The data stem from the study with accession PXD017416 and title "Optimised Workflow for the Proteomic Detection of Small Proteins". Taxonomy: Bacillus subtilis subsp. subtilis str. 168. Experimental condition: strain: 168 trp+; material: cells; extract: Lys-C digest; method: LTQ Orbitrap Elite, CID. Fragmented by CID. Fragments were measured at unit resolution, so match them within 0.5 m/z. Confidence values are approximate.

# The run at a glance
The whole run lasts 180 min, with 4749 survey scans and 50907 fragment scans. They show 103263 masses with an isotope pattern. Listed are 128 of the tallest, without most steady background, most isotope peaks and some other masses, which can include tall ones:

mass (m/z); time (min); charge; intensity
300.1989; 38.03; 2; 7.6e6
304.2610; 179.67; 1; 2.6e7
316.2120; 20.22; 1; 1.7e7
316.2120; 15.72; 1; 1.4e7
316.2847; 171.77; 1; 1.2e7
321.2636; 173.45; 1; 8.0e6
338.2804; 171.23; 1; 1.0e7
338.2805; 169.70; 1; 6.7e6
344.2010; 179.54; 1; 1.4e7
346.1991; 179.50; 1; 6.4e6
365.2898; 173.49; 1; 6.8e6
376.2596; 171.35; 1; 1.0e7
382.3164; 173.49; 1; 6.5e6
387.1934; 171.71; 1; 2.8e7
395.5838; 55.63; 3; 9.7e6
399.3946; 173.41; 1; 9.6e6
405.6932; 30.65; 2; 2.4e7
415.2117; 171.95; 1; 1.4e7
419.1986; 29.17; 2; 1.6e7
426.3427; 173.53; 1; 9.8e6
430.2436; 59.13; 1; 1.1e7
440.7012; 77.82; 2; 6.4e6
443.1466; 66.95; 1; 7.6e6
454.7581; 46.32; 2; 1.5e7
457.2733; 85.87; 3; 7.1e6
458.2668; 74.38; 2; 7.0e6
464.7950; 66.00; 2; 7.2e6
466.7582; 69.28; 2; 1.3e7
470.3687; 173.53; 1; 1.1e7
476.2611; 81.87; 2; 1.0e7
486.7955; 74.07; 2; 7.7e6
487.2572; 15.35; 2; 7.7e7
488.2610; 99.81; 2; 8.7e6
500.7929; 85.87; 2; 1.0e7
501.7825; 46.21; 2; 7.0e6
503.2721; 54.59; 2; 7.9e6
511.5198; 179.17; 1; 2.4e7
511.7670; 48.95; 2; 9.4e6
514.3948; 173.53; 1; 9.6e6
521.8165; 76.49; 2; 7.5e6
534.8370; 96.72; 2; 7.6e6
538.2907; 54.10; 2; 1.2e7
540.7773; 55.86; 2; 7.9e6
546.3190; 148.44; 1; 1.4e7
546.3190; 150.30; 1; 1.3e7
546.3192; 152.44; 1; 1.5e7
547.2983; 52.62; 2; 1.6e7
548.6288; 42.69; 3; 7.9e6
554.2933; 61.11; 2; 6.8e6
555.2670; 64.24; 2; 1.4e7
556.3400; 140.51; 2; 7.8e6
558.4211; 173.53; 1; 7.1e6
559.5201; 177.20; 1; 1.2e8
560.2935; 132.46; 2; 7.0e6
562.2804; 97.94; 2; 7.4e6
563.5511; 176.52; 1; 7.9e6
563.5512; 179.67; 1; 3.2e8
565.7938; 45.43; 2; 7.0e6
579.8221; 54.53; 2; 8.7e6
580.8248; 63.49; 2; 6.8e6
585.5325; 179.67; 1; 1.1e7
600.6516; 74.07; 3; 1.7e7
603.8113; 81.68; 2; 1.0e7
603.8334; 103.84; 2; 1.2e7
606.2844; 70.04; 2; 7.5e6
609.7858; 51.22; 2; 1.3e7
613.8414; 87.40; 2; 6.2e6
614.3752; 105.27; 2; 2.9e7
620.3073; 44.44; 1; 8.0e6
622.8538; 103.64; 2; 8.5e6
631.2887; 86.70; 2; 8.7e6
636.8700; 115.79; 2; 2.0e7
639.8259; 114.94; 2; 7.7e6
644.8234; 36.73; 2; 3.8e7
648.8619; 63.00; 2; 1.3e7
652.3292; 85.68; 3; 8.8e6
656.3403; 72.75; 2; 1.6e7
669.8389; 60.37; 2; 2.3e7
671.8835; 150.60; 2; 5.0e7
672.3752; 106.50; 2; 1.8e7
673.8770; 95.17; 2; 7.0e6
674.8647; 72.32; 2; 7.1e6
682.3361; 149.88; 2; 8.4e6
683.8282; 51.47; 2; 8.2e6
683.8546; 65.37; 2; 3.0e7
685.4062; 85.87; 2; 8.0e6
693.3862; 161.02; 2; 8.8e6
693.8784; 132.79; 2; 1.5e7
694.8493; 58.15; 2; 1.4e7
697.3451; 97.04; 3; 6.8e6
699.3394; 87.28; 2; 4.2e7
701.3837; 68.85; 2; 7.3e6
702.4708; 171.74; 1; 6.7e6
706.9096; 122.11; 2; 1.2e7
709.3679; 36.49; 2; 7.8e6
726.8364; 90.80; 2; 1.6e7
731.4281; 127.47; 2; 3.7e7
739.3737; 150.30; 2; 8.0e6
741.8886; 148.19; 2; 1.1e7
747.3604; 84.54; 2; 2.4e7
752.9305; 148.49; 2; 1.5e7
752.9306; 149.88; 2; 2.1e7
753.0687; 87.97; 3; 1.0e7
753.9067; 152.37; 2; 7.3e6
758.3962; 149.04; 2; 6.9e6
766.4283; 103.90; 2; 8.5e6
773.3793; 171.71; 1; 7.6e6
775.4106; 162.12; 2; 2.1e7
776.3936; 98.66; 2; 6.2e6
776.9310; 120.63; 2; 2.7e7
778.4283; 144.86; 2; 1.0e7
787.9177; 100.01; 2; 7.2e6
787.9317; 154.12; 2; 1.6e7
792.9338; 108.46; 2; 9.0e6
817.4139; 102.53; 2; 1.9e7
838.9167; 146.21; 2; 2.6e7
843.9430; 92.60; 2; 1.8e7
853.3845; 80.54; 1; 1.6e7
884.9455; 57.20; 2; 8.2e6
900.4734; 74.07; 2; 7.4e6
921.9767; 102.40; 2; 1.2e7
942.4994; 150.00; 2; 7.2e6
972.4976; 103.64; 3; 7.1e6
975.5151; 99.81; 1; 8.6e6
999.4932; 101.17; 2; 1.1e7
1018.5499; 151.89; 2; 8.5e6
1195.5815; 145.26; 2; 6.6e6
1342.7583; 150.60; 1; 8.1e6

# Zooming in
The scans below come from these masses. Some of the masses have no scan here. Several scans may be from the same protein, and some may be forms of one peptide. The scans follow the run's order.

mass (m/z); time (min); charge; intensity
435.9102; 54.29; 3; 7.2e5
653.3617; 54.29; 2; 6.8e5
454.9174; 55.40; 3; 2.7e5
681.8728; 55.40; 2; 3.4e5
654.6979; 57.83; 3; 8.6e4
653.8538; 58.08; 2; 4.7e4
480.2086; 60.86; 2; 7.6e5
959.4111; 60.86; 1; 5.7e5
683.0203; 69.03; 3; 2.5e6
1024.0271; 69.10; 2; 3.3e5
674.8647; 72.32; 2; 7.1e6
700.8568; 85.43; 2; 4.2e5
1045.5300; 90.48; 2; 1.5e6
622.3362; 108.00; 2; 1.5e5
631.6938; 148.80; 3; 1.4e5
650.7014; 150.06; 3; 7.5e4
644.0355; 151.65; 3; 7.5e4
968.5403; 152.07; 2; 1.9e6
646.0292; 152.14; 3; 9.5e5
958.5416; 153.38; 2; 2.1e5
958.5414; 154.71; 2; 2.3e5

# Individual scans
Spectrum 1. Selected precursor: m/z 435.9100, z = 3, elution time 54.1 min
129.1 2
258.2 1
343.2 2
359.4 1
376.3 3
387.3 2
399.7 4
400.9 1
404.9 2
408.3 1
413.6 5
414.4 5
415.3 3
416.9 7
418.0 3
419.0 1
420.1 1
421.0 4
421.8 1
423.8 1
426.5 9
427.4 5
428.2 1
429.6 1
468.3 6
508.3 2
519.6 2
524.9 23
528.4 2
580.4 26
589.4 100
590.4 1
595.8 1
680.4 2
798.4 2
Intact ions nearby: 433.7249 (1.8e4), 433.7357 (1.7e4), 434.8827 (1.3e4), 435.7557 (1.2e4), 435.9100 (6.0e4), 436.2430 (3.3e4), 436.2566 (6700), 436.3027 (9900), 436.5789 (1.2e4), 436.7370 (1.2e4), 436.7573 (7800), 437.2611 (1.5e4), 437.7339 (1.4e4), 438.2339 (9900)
Fragment assignments:
399.7,y7++
468.3,y8++
524.9,y9++
589.4,y10++
580.4,b11++ or y10-H2O++
Plausible peptides:
1. GAEIHPNDIVIK [0.99]
Protein: (R,R)-butanediol dehydrogenase (bdhA, O34788)

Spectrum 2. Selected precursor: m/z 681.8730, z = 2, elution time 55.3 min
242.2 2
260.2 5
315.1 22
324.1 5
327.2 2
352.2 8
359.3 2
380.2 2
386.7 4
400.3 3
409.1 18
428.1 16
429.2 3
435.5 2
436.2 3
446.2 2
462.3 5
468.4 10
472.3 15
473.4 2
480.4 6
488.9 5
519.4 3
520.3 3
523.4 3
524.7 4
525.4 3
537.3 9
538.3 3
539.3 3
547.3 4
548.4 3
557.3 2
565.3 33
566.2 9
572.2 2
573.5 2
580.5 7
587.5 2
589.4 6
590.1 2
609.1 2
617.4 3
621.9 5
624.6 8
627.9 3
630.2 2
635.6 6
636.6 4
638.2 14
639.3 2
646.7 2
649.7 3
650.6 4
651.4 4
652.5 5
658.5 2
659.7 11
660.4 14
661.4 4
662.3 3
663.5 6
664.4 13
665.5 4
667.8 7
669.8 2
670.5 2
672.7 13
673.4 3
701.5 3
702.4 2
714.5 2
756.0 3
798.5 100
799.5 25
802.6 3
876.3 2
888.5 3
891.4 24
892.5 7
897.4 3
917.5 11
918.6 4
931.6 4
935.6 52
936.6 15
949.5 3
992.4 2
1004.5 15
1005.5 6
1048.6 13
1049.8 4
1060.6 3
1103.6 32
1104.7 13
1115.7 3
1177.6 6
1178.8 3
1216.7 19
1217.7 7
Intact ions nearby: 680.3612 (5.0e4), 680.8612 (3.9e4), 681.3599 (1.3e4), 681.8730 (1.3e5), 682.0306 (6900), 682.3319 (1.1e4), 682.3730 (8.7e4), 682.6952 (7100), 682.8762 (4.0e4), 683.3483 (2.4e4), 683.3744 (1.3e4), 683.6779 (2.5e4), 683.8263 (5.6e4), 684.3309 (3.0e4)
Fragment assignments:
260.2,y2
359.3,y3
472.3,y4
587.5,y5
701.5,y6
798.5,y7
935.6,y8
468.4,y8++
1048.6,y9
1177.6,y10
315.1,b3
428.1,b4
565.3,b5
891.4,b8
1004.5,b9
1103.6,b10
1216.7,b11
242.2,y2-H2O
917.5,y8-H2O
547.3,b5-H2O
537.3,a5
672.7,prec-H2O++
429.2,b4 isotope
473.4,y4 isotope
566.2,b5 isotope
799.5,y7 isotope
892.5,b8 isotope
936.6,y8 isotope
1005.5,b9 isotope
1049.8,y9 isotope
1104.7,b10 isotope
1178.8,y10 isotope
1217.7,b11 isotope
Plausible peptides:
1. [Carbamidomethyl]-GAEIHPNDIVIK [0.90]
Protein: (R,R)-butanediol dehydrogenase (bdhA, O34788)

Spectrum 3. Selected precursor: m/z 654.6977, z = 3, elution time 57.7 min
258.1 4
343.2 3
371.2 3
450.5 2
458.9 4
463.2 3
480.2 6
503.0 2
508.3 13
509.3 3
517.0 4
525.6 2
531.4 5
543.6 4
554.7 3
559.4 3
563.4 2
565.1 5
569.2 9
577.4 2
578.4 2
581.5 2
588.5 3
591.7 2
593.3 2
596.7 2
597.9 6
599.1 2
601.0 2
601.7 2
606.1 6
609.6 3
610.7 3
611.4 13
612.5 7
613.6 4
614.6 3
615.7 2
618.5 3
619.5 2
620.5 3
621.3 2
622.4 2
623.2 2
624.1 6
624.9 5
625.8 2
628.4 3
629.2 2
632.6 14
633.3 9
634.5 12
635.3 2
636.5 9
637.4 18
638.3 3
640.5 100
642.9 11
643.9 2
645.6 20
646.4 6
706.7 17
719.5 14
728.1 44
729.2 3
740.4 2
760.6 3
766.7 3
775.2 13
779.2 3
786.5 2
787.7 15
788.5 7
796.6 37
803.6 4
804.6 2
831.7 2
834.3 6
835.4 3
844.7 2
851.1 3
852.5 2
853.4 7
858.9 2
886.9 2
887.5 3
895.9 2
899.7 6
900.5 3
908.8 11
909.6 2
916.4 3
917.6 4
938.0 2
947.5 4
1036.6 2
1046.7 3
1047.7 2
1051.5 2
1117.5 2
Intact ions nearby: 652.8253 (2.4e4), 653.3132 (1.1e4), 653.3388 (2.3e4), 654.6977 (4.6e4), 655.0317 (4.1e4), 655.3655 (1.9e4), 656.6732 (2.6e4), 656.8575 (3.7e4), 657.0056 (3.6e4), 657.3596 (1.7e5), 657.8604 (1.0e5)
Against scan 1, the neutral mass is about 656.36 Da heavier. Moved by the same mass, divided by the ion's charge: that scan's y7++ to 728.1 (y12++ here), y8++ to 796.6 (y13++ here), y10++ to 917.6 (y15++ here).
Fragment assignments:
632.6,y5
803.6,y6
565.1,y9++
728.1,y12++
796.6,y13++
569.2,y14+++
917.6,y15++
258.1,b3
371.2,b4
719.5,b7
834.3,b8
947.5,b9
1046.7,b10
787.7,y13-H2O++
508.3,b5 or y8++
908.8,b16++ or y15-H2O++
804.6,y6 isotope
835.4,b8 isotope
1047.7,b10 isotope
Plausible peptides:
1. GAEIHPNDIVIK[Carbamyl]ERTVK [0.85]
Protein: (R,R)-butanediol dehydrogenase (bdhA, O34788)

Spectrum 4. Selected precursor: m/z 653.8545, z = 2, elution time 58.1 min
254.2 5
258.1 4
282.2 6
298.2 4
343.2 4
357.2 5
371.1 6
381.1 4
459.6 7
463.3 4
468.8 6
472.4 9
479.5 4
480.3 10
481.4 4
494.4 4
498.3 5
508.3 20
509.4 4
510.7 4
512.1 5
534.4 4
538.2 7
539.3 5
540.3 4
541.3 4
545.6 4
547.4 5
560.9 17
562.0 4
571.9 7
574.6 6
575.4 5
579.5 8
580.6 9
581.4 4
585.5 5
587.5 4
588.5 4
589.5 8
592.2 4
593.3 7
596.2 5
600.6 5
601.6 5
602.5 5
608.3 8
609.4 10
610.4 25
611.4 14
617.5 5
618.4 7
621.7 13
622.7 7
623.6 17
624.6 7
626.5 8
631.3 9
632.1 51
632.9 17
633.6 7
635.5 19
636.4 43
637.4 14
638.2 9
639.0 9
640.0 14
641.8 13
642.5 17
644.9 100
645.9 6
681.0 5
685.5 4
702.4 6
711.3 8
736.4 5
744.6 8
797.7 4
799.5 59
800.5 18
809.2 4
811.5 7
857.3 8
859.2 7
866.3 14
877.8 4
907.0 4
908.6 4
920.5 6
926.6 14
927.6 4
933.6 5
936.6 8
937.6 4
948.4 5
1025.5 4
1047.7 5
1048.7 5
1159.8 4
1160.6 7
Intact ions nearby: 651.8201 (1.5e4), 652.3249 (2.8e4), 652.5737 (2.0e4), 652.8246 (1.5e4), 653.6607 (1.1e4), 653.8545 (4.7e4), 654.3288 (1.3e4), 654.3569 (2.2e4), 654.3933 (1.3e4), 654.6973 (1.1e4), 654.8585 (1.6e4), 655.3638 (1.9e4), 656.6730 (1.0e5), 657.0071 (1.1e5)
Against scan 2, this peptide measures about 56.04 Da lighter. Recurring here: that scan's y4. Moved by the same mass: that scan's b9 to 948.4, b10 to 1047.7.
Fragment assignments:
472.4,y4
799.5,y7
936.6,y8
258.1,b3
371.1,b4
508.3,b5
948.4,b9
1047.7,b10
480.3,a5
644.9,prec-H2O++
509.4,b5 isotope
800.5,y7 isotope
937.6,y8 isotope
Plausible peptides:
1. GAEIHPN[Deamidated]DIVIK [0.90]
Protein: (R,R)-butanediol dehydrogenase (bdhA, O34788)

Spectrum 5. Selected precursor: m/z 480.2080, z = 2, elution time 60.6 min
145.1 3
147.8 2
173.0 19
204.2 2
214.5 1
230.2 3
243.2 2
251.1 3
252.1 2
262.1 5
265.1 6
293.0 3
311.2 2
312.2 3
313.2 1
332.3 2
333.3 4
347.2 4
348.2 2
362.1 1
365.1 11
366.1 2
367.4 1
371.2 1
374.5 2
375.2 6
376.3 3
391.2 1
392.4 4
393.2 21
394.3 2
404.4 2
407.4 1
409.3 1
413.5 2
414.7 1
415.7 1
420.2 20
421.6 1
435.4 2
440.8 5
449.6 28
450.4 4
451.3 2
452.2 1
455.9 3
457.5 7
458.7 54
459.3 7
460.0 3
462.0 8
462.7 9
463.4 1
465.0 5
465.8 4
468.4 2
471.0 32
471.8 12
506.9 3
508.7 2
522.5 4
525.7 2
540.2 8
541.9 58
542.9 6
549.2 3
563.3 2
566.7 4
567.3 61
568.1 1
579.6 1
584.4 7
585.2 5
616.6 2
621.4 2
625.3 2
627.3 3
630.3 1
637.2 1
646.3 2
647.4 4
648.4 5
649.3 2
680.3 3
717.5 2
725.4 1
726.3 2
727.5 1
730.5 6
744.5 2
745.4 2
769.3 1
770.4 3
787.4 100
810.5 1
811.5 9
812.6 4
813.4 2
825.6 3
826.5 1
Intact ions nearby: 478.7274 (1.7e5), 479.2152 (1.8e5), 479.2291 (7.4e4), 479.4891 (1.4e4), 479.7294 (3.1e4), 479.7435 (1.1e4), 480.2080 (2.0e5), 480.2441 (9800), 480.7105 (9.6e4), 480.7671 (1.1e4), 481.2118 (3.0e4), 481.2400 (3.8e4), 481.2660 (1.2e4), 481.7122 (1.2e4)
Fragment assignments:
262.1,y2
333.3,y3
420.2,y4
567.3,y5
787.4,y7
173.0,b1
230.2,b2
393.2,b3
540.2,b4
627.3,b5
549.2,y5-H2O
770.4,y7-NH3
375.2,b3-H2O
680.3,b6-H2O
145.1,a1
365.1,a3
471.0,prec-H2O++
Plausible peptides:
1. [Carbamyl]-EGYFSADK [0.90]
Protein: (R,R)-butanediol dehydrogenase (bdhA, O34788)

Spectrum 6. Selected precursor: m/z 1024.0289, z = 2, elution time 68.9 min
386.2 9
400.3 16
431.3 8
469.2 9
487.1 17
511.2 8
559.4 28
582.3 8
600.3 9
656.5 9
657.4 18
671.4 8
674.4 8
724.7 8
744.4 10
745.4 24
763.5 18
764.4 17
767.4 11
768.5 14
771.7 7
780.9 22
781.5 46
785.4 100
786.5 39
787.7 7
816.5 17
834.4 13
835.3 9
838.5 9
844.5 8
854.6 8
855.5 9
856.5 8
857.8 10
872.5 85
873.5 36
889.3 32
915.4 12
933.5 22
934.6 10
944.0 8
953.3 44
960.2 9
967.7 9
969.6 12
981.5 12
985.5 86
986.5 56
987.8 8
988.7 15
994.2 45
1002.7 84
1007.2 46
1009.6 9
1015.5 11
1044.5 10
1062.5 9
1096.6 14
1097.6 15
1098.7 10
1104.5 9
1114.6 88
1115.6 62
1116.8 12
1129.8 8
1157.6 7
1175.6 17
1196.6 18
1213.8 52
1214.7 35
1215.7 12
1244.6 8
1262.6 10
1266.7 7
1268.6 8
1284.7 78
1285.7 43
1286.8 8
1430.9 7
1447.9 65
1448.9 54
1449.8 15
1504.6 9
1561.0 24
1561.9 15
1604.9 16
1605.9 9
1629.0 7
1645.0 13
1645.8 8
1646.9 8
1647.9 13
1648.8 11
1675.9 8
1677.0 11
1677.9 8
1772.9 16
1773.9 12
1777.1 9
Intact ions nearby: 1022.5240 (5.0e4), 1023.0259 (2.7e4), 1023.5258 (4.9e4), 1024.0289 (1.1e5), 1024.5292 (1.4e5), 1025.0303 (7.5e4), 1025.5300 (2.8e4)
Fragment assignments:
559.4,y4
785.4,y6
872.5,y7
985.5,y8
1114.6,y9
1213.8,y10
1284.7,y11
1447.9,y12
724.7,y12++
1561.0,y13
1675.9,y14
838.5,y14++
889.3,y15++
953.3,y17++
988.7,y18++
487.1,b6
600.3,b7
763.5,b8
834.4,b9
933.5,b10
1062.5,b11
1175.6,b12
1262.6,b13
1645.0,b16
1772.9,b17
671.4,y5-NH3
767.4,y6-H2O
854.6,y7-H2O
1096.6,y9-H2O
1097.6,y9-NH3
1196.6,y10-NH3
1266.7,y11-H2O
1430.9,y12-NH3
944.0,y17-H2O++
469.2,b6-H2O
582.3,b7-H2O
745.4,b8-H2O
816.5,b9-H2O
915.4,b10-H2O
1044.5,b11-H2O
1157.6,b12-H2O
1244.6,b13-H2O
786.5,y6 isotope
873.5,y7 isotope
934.6,b10 isotope
986.5,y8 isotope
1098.7,y9-NH3 isotope
1115.6,y9 isotope
1214.7,y10 isotope
1285.7,y11 isotope
1448.9,y12 isotope
1561.9,y13 isotope
1645.8,b16 isotope
1773.9,b17 isotope
Plausible peptides:
1. AAGATDIYAVELSPERQQK [0.99]
Protein: (R,R)-butanediol dehydrogenase (bdhA, O34788)

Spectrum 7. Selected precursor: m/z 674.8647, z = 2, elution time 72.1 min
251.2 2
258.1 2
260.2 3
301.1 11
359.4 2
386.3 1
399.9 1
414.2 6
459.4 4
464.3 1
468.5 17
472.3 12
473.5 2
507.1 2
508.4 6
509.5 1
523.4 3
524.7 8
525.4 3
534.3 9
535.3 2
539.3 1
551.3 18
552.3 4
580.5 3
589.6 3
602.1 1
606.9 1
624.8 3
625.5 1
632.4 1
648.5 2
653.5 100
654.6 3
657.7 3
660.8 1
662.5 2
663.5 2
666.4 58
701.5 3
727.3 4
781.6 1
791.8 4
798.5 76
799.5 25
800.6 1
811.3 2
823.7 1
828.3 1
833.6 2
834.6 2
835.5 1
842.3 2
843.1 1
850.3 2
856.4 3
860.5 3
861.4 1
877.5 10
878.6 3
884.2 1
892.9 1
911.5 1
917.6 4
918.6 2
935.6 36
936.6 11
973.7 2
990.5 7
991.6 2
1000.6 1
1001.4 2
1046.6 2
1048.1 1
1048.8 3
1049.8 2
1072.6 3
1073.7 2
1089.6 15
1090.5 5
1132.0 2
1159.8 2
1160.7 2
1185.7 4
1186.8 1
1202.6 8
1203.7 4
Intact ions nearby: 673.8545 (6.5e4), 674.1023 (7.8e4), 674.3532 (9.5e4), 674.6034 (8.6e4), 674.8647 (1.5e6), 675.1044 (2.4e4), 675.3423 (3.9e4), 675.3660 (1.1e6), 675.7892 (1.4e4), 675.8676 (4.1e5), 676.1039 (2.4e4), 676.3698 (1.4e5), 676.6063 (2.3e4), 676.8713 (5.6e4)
Compared with scan 2, this peptide measures about 14.02 Da lighter. Shared peaks include that scan's y2, y3, y4, y6, y7, y8, y8++ and y9. Shifted by that mass: scan 2's b3 to 301.1, b4 to 414.2, b5 to 551.3, b8 to 877.5, b9 to 990.5.
Fragment assignments:
260.2,y2
359.4,y3
472.3,y4
701.5,y6
798.5,y7
935.6,y8
468.5,y8++
1048.8,y9
301.1,b3
414.2,b4
551.3,b5
877.5,b8
990.5,b9
1089.6,b10
1202.6,b11
917.6,y8-H2O
534.3,b5-NH3
860.5,b8-NH3
1072.6,b10-NH3
1185.7,b11-NH3
523.4,a5
473.5,y4 isotope
535.3,b5-NH3 isotope
552.3,b5 isotope
799.5,y7 isotope
861.4,b8-NH3 isotope
878.6,b8 isotope
918.6,y8-H2O isotope
936.6,y8 isotope
991.6,b9 isotope
1049.8,y9 isotope
1073.7,b10-NH3 isotope
1090.5,b10 isotope
1186.8,b11-NH3 isotope
1203.7,b11 isotope
Plausible peptides:
1. [Carbamyl]-GAEIHPNDIVIK [0.85]
Protein: (R,R)-butanediol dehydrogenase (bdhA, O34788)

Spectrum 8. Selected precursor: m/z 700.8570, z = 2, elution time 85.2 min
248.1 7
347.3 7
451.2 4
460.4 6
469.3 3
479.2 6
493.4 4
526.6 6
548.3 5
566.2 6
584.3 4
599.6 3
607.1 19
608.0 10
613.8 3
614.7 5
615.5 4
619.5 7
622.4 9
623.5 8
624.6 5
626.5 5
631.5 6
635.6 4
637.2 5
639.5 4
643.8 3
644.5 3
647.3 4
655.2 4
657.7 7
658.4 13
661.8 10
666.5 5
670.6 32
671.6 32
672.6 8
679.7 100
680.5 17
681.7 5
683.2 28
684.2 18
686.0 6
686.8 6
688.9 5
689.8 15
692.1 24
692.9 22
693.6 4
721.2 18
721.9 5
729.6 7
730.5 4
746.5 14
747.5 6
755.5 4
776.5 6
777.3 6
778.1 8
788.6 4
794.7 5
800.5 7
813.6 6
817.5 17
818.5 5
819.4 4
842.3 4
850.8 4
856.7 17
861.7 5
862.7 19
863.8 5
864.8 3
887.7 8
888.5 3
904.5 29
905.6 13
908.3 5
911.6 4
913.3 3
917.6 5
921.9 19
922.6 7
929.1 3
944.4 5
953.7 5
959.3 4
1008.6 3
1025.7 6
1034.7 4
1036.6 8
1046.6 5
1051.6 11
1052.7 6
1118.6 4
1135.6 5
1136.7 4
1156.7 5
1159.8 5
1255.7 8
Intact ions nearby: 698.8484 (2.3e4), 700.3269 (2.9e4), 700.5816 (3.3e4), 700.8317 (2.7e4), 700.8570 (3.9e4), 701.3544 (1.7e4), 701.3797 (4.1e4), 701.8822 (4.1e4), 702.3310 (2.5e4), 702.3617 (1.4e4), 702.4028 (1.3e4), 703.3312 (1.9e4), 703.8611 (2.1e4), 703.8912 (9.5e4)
Fragment assignments:
248.1,y2
347.3,y3
460.4,y4
631.5,y5
746.5,y6
817.5,y7
904.5,y8
1051.6,y9
584.3,b5
655.2,b6
479.2,b4-H2O
566.2,b5-H2O
637.2,b6-H2O
1135.6,b10-H2O
469.3,a4
692.1,prec-H2O++
747.5,y6 isotope
818.5,y7 isotope
905.6,y8 isotope
1052.7,y9 isotope
Plausible peptides:
1. EGYFSADK[Carbamyl]LVTK [0.90]
Protein: (R,R)-butanediol dehydrogenase (bdhA, O34788)

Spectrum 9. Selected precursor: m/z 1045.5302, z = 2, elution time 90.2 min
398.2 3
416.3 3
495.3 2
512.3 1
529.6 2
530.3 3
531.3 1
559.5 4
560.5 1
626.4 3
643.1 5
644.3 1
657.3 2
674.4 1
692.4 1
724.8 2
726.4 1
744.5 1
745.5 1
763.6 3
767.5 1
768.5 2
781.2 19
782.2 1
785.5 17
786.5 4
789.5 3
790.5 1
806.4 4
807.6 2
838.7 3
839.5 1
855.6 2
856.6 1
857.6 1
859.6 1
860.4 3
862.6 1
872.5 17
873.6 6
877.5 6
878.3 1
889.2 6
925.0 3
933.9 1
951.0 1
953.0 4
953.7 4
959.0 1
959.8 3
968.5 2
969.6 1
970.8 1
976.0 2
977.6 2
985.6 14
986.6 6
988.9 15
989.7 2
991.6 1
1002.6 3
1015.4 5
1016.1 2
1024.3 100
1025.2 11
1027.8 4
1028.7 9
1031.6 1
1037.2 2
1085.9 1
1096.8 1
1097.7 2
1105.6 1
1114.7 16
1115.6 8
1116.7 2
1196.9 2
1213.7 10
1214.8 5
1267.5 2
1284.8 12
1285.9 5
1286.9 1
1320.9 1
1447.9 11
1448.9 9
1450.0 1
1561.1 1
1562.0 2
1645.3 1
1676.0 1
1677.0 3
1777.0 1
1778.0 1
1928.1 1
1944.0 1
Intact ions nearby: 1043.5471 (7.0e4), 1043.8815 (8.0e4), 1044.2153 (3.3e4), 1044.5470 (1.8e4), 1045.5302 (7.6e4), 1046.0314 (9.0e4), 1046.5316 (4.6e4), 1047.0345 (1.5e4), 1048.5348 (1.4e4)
Compared with scan 6, this peptide measures about 43.00 Da heavier. Recurring here: that scan's y9, y10, y11, y12, y14++, y15++, y17++ and y18++. Shifted by that mass: that scan's b6 to 530.3, b8 to 806.4, b9 to 877.5.
Fragment assignments:
559.5,y4
785.5,y6
872.5,y7
985.6,y8
1114.7,y9
1213.7,y10
1284.8,y11
643.1,y11++
1447.9,y12
781.2,y13++
838.7,y14++
889.2,y15++
953.0,y17++
988.9,y18++
530.3,b6
806.4,b8
877.5,b9
855.6,y7-NH3
626.4,b7-NH3
789.5,b8-NH3
860.4,b9-NH3
531.3,b6 isotope
560.5,y4 isotope
786.5,y6 isotope
790.5,b8-NH3 isotope
807.6,b8 isotope
856.6,y7-NH3 isotope
873.6,y7 isotope
878.3,b9 isotope
986.6,y8 isotope
1115.6,y9 isotope
1214.8,y10 isotope
1285.9,y11 isotope
1448.9,y12 isotope
Plausible peptides:
1. [Carbamyl]-AAGATDIYAVELSPERQQK [0.80]
Protein: (R,R)-butanediol dehydrogenase (bdhA, O34788), if the peptide is right

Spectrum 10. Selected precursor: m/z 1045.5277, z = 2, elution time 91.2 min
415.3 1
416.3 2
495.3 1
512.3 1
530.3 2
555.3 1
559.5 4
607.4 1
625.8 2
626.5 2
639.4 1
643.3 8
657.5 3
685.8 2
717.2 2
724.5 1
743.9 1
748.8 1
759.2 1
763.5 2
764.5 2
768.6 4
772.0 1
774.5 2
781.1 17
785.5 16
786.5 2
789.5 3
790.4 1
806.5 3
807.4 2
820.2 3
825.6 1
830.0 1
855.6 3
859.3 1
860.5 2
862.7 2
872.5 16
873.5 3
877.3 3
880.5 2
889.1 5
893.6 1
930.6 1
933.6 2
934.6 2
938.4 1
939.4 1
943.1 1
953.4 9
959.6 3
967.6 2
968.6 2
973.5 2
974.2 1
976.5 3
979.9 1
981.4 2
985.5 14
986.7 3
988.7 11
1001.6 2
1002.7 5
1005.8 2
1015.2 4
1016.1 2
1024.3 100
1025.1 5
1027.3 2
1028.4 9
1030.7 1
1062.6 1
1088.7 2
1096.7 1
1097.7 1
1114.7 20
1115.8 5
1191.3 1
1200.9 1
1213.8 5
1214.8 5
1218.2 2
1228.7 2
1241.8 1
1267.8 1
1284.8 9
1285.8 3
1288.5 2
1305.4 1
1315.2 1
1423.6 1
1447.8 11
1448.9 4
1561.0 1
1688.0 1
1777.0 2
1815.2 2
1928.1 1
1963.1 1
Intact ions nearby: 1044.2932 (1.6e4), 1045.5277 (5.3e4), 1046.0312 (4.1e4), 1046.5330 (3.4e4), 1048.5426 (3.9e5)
Relative to scan 6, the neutral mass is about 43.00 Da heavier. Shared peaks include scan 6's y8, y9, y10, y11, y12, y15++, y17++ and y18++. Shifted by that mass: scan 6's b6 to 530.3, b7 to 643.3, b8 to 806.5, b10 to 976.5.
Fragment assignments:
559.5,y4
785.5,y6
872.5,y7
985.5,y8
1114.7,y9
1213.8,y10
1284.8,y11
1447.8,y12
781.1,y13++
1777.0,y15
889.1,y15++
953.4,y17++
988.7,y18++
530.3,b6
643.3,b7
806.5,b8
976.5,b10
768.6,y6-NH3
855.6,y7-NH3
968.6,y8-NH3
786.5,y6 isotope
873.5,y7 isotope
1115.8,y9 isotope
1285.8,y11 isotope
1448.9,y12 isotope
Plausible peptides:
1. [Carbamyl]-AAGATDIYAVELSPERQQK [0.80]
Protein: (R,R)-butanediol dehydrogenase (bdhA, O34788), if the peptide is right

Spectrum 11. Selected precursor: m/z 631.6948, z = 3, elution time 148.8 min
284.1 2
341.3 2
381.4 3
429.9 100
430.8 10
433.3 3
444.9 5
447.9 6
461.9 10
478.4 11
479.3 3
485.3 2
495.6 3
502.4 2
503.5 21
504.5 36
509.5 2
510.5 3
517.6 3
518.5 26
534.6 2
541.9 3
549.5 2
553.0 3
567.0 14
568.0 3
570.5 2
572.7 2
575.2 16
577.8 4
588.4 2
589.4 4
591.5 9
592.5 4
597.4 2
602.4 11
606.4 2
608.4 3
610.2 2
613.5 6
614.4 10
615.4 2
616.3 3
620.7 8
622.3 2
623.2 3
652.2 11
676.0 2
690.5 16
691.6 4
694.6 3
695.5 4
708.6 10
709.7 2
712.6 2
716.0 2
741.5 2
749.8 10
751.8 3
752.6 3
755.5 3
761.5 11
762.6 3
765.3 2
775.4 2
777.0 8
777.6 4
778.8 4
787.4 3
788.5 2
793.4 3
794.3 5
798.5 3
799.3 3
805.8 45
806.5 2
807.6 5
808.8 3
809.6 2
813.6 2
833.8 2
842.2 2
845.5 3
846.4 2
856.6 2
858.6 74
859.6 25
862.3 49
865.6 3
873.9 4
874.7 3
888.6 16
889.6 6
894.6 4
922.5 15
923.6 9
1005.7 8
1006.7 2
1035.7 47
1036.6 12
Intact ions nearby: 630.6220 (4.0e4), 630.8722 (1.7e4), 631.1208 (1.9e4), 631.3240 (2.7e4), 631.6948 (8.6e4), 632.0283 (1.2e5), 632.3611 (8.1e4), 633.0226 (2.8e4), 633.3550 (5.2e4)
Fragment assignments:
478.4,y4
591.5,y5
690.5,y6
761.5,y7
858.6,y8
429.9,y8++
1005.7,y9
503.5,y9++
695.5,y12++
805.8,y14++
862.3,y15++
575.2,y15+++
341.3,b4
504.5,b5
775.4,b7
888.6,b8
444.9,b8++
1035.7,b9
518.5,b9++
567.0,b10++
602.4,b11++
652.2,b12++
708.6,b13++
479.3,y4 isotope
592.5,y5 isotope
691.6,y6 isotope
762.6,y7 isotope
859.6,y8 isotope
889.6,b8 isotope
1006.7,y9 isotope
1036.6,b9 isotope
Plausible peptides:
1. GIIGYRDIFPAVLSLMK [0.99]
Protein: (R,R)-butanediol dehydrogenase (bdhA, O34788)

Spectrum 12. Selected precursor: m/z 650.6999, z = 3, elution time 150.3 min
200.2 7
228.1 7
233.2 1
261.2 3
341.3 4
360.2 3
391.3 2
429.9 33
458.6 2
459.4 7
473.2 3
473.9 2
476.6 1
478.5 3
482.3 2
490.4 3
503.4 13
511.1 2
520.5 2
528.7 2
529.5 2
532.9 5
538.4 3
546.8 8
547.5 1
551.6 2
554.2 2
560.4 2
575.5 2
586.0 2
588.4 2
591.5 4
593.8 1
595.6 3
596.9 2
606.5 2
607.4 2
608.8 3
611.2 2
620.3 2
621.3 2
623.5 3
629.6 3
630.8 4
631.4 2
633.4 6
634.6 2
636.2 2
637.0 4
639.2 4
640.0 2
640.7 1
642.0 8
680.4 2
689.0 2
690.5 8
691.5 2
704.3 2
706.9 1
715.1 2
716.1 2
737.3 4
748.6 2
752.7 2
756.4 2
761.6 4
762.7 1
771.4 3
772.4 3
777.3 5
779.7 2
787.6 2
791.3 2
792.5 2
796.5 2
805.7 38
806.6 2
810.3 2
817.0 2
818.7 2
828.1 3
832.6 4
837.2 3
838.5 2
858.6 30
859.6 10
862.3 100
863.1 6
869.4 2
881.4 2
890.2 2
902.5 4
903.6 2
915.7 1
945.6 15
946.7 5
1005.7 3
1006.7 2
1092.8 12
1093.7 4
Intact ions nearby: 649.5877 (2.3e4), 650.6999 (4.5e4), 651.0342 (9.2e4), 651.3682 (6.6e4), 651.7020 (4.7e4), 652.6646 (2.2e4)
Compared with scan 11, the neutral mass is about 57.02 Da heavier. Shared peaks include that scan's y6, y7, y8, y8++, y9, y9++, y14++ and y15++. Shifted by that mass: that scan's b7 to 832.6, b8 to 945.6, b9 to 1092.8.
Fragment assignments:
478.5,y4
591.5,y5
690.5,y6
761.6,y7
858.6,y8
429.9,y8++
1005.7,y9
503.4,y9++
805.7,y14++
862.3,y15++
341.3,b3
832.6,b7
945.6,b8
1092.8,b9
261.2,y2-NH3
691.5,y6 isotope
762.7,y7 isotope
859.6,y8 isotope
946.7,b8 isotope
1093.7,b9 isotope
Plausible peptides:
1. [Carbamidomethyl]-GIIGYRDIFPAVLSLMK [0.65]
Protein: (R,R)-butanediol dehydrogenase (bdhA, O34788), if the peptide is right

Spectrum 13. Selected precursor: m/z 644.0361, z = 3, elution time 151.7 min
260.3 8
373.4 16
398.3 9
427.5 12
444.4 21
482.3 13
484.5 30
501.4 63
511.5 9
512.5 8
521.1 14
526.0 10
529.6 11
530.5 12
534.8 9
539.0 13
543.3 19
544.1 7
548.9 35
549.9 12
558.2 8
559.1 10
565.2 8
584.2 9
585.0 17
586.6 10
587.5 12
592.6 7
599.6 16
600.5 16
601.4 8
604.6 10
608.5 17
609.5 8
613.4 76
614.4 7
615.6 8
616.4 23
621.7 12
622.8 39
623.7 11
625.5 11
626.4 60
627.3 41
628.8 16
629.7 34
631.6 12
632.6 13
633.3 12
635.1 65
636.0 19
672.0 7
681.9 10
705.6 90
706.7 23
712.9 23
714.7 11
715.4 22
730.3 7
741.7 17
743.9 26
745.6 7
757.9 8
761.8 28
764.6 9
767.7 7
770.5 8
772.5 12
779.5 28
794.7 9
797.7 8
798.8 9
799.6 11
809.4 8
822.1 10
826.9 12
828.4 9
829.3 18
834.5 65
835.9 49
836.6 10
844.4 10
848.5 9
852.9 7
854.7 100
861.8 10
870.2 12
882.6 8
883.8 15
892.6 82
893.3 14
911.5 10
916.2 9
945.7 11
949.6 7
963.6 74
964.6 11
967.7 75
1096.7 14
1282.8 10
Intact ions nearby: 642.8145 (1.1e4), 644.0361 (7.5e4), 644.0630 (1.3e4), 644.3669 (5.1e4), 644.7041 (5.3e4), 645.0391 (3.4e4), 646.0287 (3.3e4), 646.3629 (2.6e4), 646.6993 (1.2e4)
Fragment assignments:
260.3,y2
373.4,y3
444.4,y4
501.4,y5
705.6,y7
834.5,y8
963.6,y9
482.3,y9++
539.0,y10++
398.3,b3
511.5,b4
626.4,b5
854.7,b7
967.7,b8
484.5,b8++
1096.7,b9
548.9,b9++
613.4,b10++
1282.8,b11
715.4,b12++
743.9,b13++
779.5,b14++
835.9,b15++
892.6,b16++
757.9,y14-H2O++
949.6,b8-H2O
604.6,b10-H2O++
770.5,b14-H2O++
706.7,y7 isotope
964.6,y9 isotope
Plausible peptides:
1. [Carbamidomethyl]-KIVLDDLIEEGFGALIK [0.60]
Protein: (R,R)-butanediol dehydrogenase (bdhA, O34788), if the peptide is right

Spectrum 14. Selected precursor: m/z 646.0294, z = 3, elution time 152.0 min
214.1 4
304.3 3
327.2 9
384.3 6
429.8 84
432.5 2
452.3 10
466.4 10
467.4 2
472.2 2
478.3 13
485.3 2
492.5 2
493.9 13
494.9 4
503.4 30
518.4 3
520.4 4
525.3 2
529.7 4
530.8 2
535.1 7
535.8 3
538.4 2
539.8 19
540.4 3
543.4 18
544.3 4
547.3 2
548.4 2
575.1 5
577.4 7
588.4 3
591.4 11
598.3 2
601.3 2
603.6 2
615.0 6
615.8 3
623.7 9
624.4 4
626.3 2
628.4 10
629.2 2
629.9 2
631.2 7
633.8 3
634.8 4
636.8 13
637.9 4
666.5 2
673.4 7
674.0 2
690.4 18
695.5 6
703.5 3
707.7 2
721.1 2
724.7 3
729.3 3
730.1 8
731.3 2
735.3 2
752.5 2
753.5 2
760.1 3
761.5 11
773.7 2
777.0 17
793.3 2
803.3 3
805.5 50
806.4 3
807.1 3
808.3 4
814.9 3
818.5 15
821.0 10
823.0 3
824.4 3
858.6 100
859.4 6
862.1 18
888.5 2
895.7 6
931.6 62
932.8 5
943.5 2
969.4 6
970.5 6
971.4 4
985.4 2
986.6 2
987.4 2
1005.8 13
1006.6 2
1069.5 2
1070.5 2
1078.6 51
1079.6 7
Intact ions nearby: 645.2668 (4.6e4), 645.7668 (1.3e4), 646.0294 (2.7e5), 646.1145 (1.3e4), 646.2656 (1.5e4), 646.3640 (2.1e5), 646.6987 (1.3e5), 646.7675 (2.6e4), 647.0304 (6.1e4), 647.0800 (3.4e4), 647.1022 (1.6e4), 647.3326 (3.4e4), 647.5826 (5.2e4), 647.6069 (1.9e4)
Compared with scan 11, this peptide measures about 43.00 Da heavier. Shared peaks include that scan's y6, y7, y8, y8++, y9++, y12++, y14++ and y15++. Moved by the same mass, divided by the ion's charge: that scan's b4 to 384.3, b7 to 818.5, b8 to 931.6, b8++ to 466.4, b9 to 1078.6.
Fragment assignments:
478.3,y4
591.4,y5
690.4,y6
761.5,y7
858.6,y8
429.8,y8++
503.4,y9++
695.5,y12++
777.0,y13++
805.5,y14++
862.1,y15++
214.1,b2
327.2,b3
384.3,b4
703.5,b6
818.5,b7
931.6,b8
466.4,b8++
1078.6,b9
539.8,b9++
588.4,b10++
623.7,b11++
730.1,b13++
895.7,b16++
821.0,b15-H2O++
859.4,y8 isotope
932.8,b8 isotope
1079.6,b9 isotope
Plausible peptides:
1. [Carbamyl]-GIIGYRDIFPAVLSLMK [0.85]
Protein: (R,R)-butanediol dehydrogenase (bdhA, O34788)

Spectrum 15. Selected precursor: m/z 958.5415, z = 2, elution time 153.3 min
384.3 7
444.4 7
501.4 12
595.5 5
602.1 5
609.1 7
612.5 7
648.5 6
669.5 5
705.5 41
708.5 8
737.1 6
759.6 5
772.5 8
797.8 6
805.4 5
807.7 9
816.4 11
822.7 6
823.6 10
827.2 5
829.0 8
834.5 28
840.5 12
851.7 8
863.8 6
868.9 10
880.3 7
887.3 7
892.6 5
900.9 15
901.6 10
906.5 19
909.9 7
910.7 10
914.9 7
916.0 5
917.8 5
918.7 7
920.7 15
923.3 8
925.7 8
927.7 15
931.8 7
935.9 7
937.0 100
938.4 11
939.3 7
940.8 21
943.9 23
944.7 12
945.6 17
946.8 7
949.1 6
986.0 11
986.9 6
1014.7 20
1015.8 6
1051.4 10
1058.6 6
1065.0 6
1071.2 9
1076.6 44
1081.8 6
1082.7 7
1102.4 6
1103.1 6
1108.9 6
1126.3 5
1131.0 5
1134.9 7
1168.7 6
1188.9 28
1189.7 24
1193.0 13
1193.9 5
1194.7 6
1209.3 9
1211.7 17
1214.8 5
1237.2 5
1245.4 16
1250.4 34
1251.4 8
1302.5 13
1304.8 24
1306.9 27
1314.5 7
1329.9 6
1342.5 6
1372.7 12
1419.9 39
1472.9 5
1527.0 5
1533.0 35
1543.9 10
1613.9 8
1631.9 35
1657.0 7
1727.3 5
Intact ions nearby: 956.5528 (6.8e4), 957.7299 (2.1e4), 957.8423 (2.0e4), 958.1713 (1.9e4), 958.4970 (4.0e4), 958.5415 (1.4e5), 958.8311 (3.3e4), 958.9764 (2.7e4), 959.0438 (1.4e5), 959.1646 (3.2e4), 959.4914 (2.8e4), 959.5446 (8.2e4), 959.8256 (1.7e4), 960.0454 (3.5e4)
Fragment assignments:
444.4,y4
501.4,y5
648.5,y6
705.5,y7
834.5,y8
1076.6,y10
1189.7,y11
1304.8,y12
1419.9,y13
1533.0,y14
1631.9,y15
384.3,b3
612.5,b5
840.5,b7
1082.7,b9
1211.7,b10
1472.9,b13
1543.9,b14
772.5,b14++
1657.0,b15
945.6,y9-H2O
1058.6,y10-H2O
1613.9,y15-H2O
807.7,y15-H2O++
822.7,b7-H2O
823.6,b7-NH3
1194.7,b10-NH3
Plausible peptides:
1. [Carbamyl]-KIVLDDLIEEGFGALIK [0.65]
2. K[Carbamyl]IVLDDLIEEGFGALIK [0.20]
Protein: (R,R)-butanediol dehydrogenase (bdhA, O34788)

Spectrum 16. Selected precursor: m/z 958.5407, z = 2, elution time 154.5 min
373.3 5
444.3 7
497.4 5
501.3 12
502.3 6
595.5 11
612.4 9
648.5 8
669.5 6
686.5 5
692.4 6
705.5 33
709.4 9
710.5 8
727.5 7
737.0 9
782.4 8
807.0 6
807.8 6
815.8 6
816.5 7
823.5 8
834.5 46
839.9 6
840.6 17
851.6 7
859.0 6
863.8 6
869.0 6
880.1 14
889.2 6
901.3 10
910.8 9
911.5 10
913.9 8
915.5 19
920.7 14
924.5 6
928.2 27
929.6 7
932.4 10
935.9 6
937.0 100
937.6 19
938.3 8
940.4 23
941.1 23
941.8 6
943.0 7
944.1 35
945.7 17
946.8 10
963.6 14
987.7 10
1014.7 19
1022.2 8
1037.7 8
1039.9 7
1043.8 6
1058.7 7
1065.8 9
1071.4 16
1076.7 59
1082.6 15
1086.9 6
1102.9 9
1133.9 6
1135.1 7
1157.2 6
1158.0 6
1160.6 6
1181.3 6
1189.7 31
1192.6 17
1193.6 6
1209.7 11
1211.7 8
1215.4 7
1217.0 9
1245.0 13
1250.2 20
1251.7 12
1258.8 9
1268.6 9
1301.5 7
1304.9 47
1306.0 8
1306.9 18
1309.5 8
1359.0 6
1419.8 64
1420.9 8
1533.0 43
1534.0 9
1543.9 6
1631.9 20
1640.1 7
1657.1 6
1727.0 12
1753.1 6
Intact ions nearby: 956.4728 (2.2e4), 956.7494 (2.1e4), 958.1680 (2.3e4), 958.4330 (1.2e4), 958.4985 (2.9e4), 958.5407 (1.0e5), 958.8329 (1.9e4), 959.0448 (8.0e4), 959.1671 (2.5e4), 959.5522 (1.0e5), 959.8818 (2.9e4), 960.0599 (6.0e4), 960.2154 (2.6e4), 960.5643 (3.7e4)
Fragment assignments:
373.3,y3
444.3,y4
501.3,y5
648.5,y6
705.5,y7
834.5,y8
963.6,y9
1076.7,y10
1189.7,y11
1304.9,y12
1419.8,y13
1533.0,y14
1631.9,y15
497.4,b4
612.4,b5
727.5,b6
840.6,b7
1082.6,b9
1211.7,b10
737.0,b13++
1543.9,b14
1657.1,b15
945.7,y9-H2O
1058.7,y10-H2O
1727.0,y16-H2O
709.4,b6-H2O
823.5,b7-NH3
1251.7,b11-NH3
1640.1,b15-NH3
1753.1,b16-NH3
595.5,b5-NH3 or y11++
502.3,y5 isotope
946.8,y9-H2O isotope
1306.0,y12 isotope
1420.9,y13 isotope
1534.0,y14 isotope
Plausible peptides:
1. [Carbamyl]-KIVLDDLIEEGFGALIK [0.80]
2. K[Carbamyl]IVLDDLIEEGFGALIK [0.05]
Protein: (R,R)-butanediol dehydrogenase (bdhA, O34788)

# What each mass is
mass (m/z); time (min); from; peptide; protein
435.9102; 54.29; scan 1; GAEIHPNDIVIK; bdhA
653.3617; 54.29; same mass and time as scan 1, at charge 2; GAEIHPNDIVIK; bdhA
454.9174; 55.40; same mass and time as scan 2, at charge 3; [Carbamidomethyl]-GAEIHPNDIVIK; bdhA
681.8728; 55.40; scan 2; [Carbamidomethyl]-GAEIHPNDIVIK; bdhA
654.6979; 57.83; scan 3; GAEIHPNDIVIK[Carbamyl]ERTVK; bdhA
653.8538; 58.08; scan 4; GAEIHPN[Deamidated]DIVIK; bdhA
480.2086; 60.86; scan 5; [Carbamyl]-EGYFSADK; bdhA
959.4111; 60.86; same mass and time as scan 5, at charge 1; [Carbamyl]-EGYFSADK; bdhA
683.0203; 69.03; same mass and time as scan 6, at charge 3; AAGATDIYAVELSPERQQK; bdhA
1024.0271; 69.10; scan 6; AAGATDIYAVELSPERQQK; bdhA
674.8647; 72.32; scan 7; [Carbamyl]-GAEIHPNDIVIK; bdhA
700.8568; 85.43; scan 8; EGYFSADK[Carbamyl]LVTK; bdhA
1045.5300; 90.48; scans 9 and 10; [Carbamyl]-AAGATDIYAVELSPERQQK (uncertain); bdhA, if the peptide is right
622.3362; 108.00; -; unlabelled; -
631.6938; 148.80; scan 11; GIIGYRDIFPAVLSLMK; bdhA
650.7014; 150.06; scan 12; [Carbamidomethyl]-GIIGYRDIFPAVLSLMK (uncertain); bdhA, if the peptide is right
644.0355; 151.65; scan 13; [Carbamidomethyl]-KIVLDDLIEEGFGALIK (uncertain); bdhA, if the peptide is right
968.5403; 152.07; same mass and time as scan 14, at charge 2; [Carbamyl]-GIIGYRDIFPAVLSLMK; bdhA
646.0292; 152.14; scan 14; [Carbamyl]-GIIGYRDIFPAVLSLMK; bdhA
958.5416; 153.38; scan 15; [Carbamyl]-KIVLDDLIEEGFGALIK (site uncertain); bdhA
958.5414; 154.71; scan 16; [Carbamyl]-KIVLDDLIEEGFGALIK (site uncertain); bdhA

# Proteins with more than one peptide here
- Scans 1, 2, 3, 4, 5, 6, 7, 8, 11, 14, 15 and 16: 7 peptides of (R,R)-butanediol dehydrogenase (bdhA, O34788). These scans cover residues 190-208 and 272-334 of its 346 residues. Scans 9, 10, 12 and 13 may belong here too.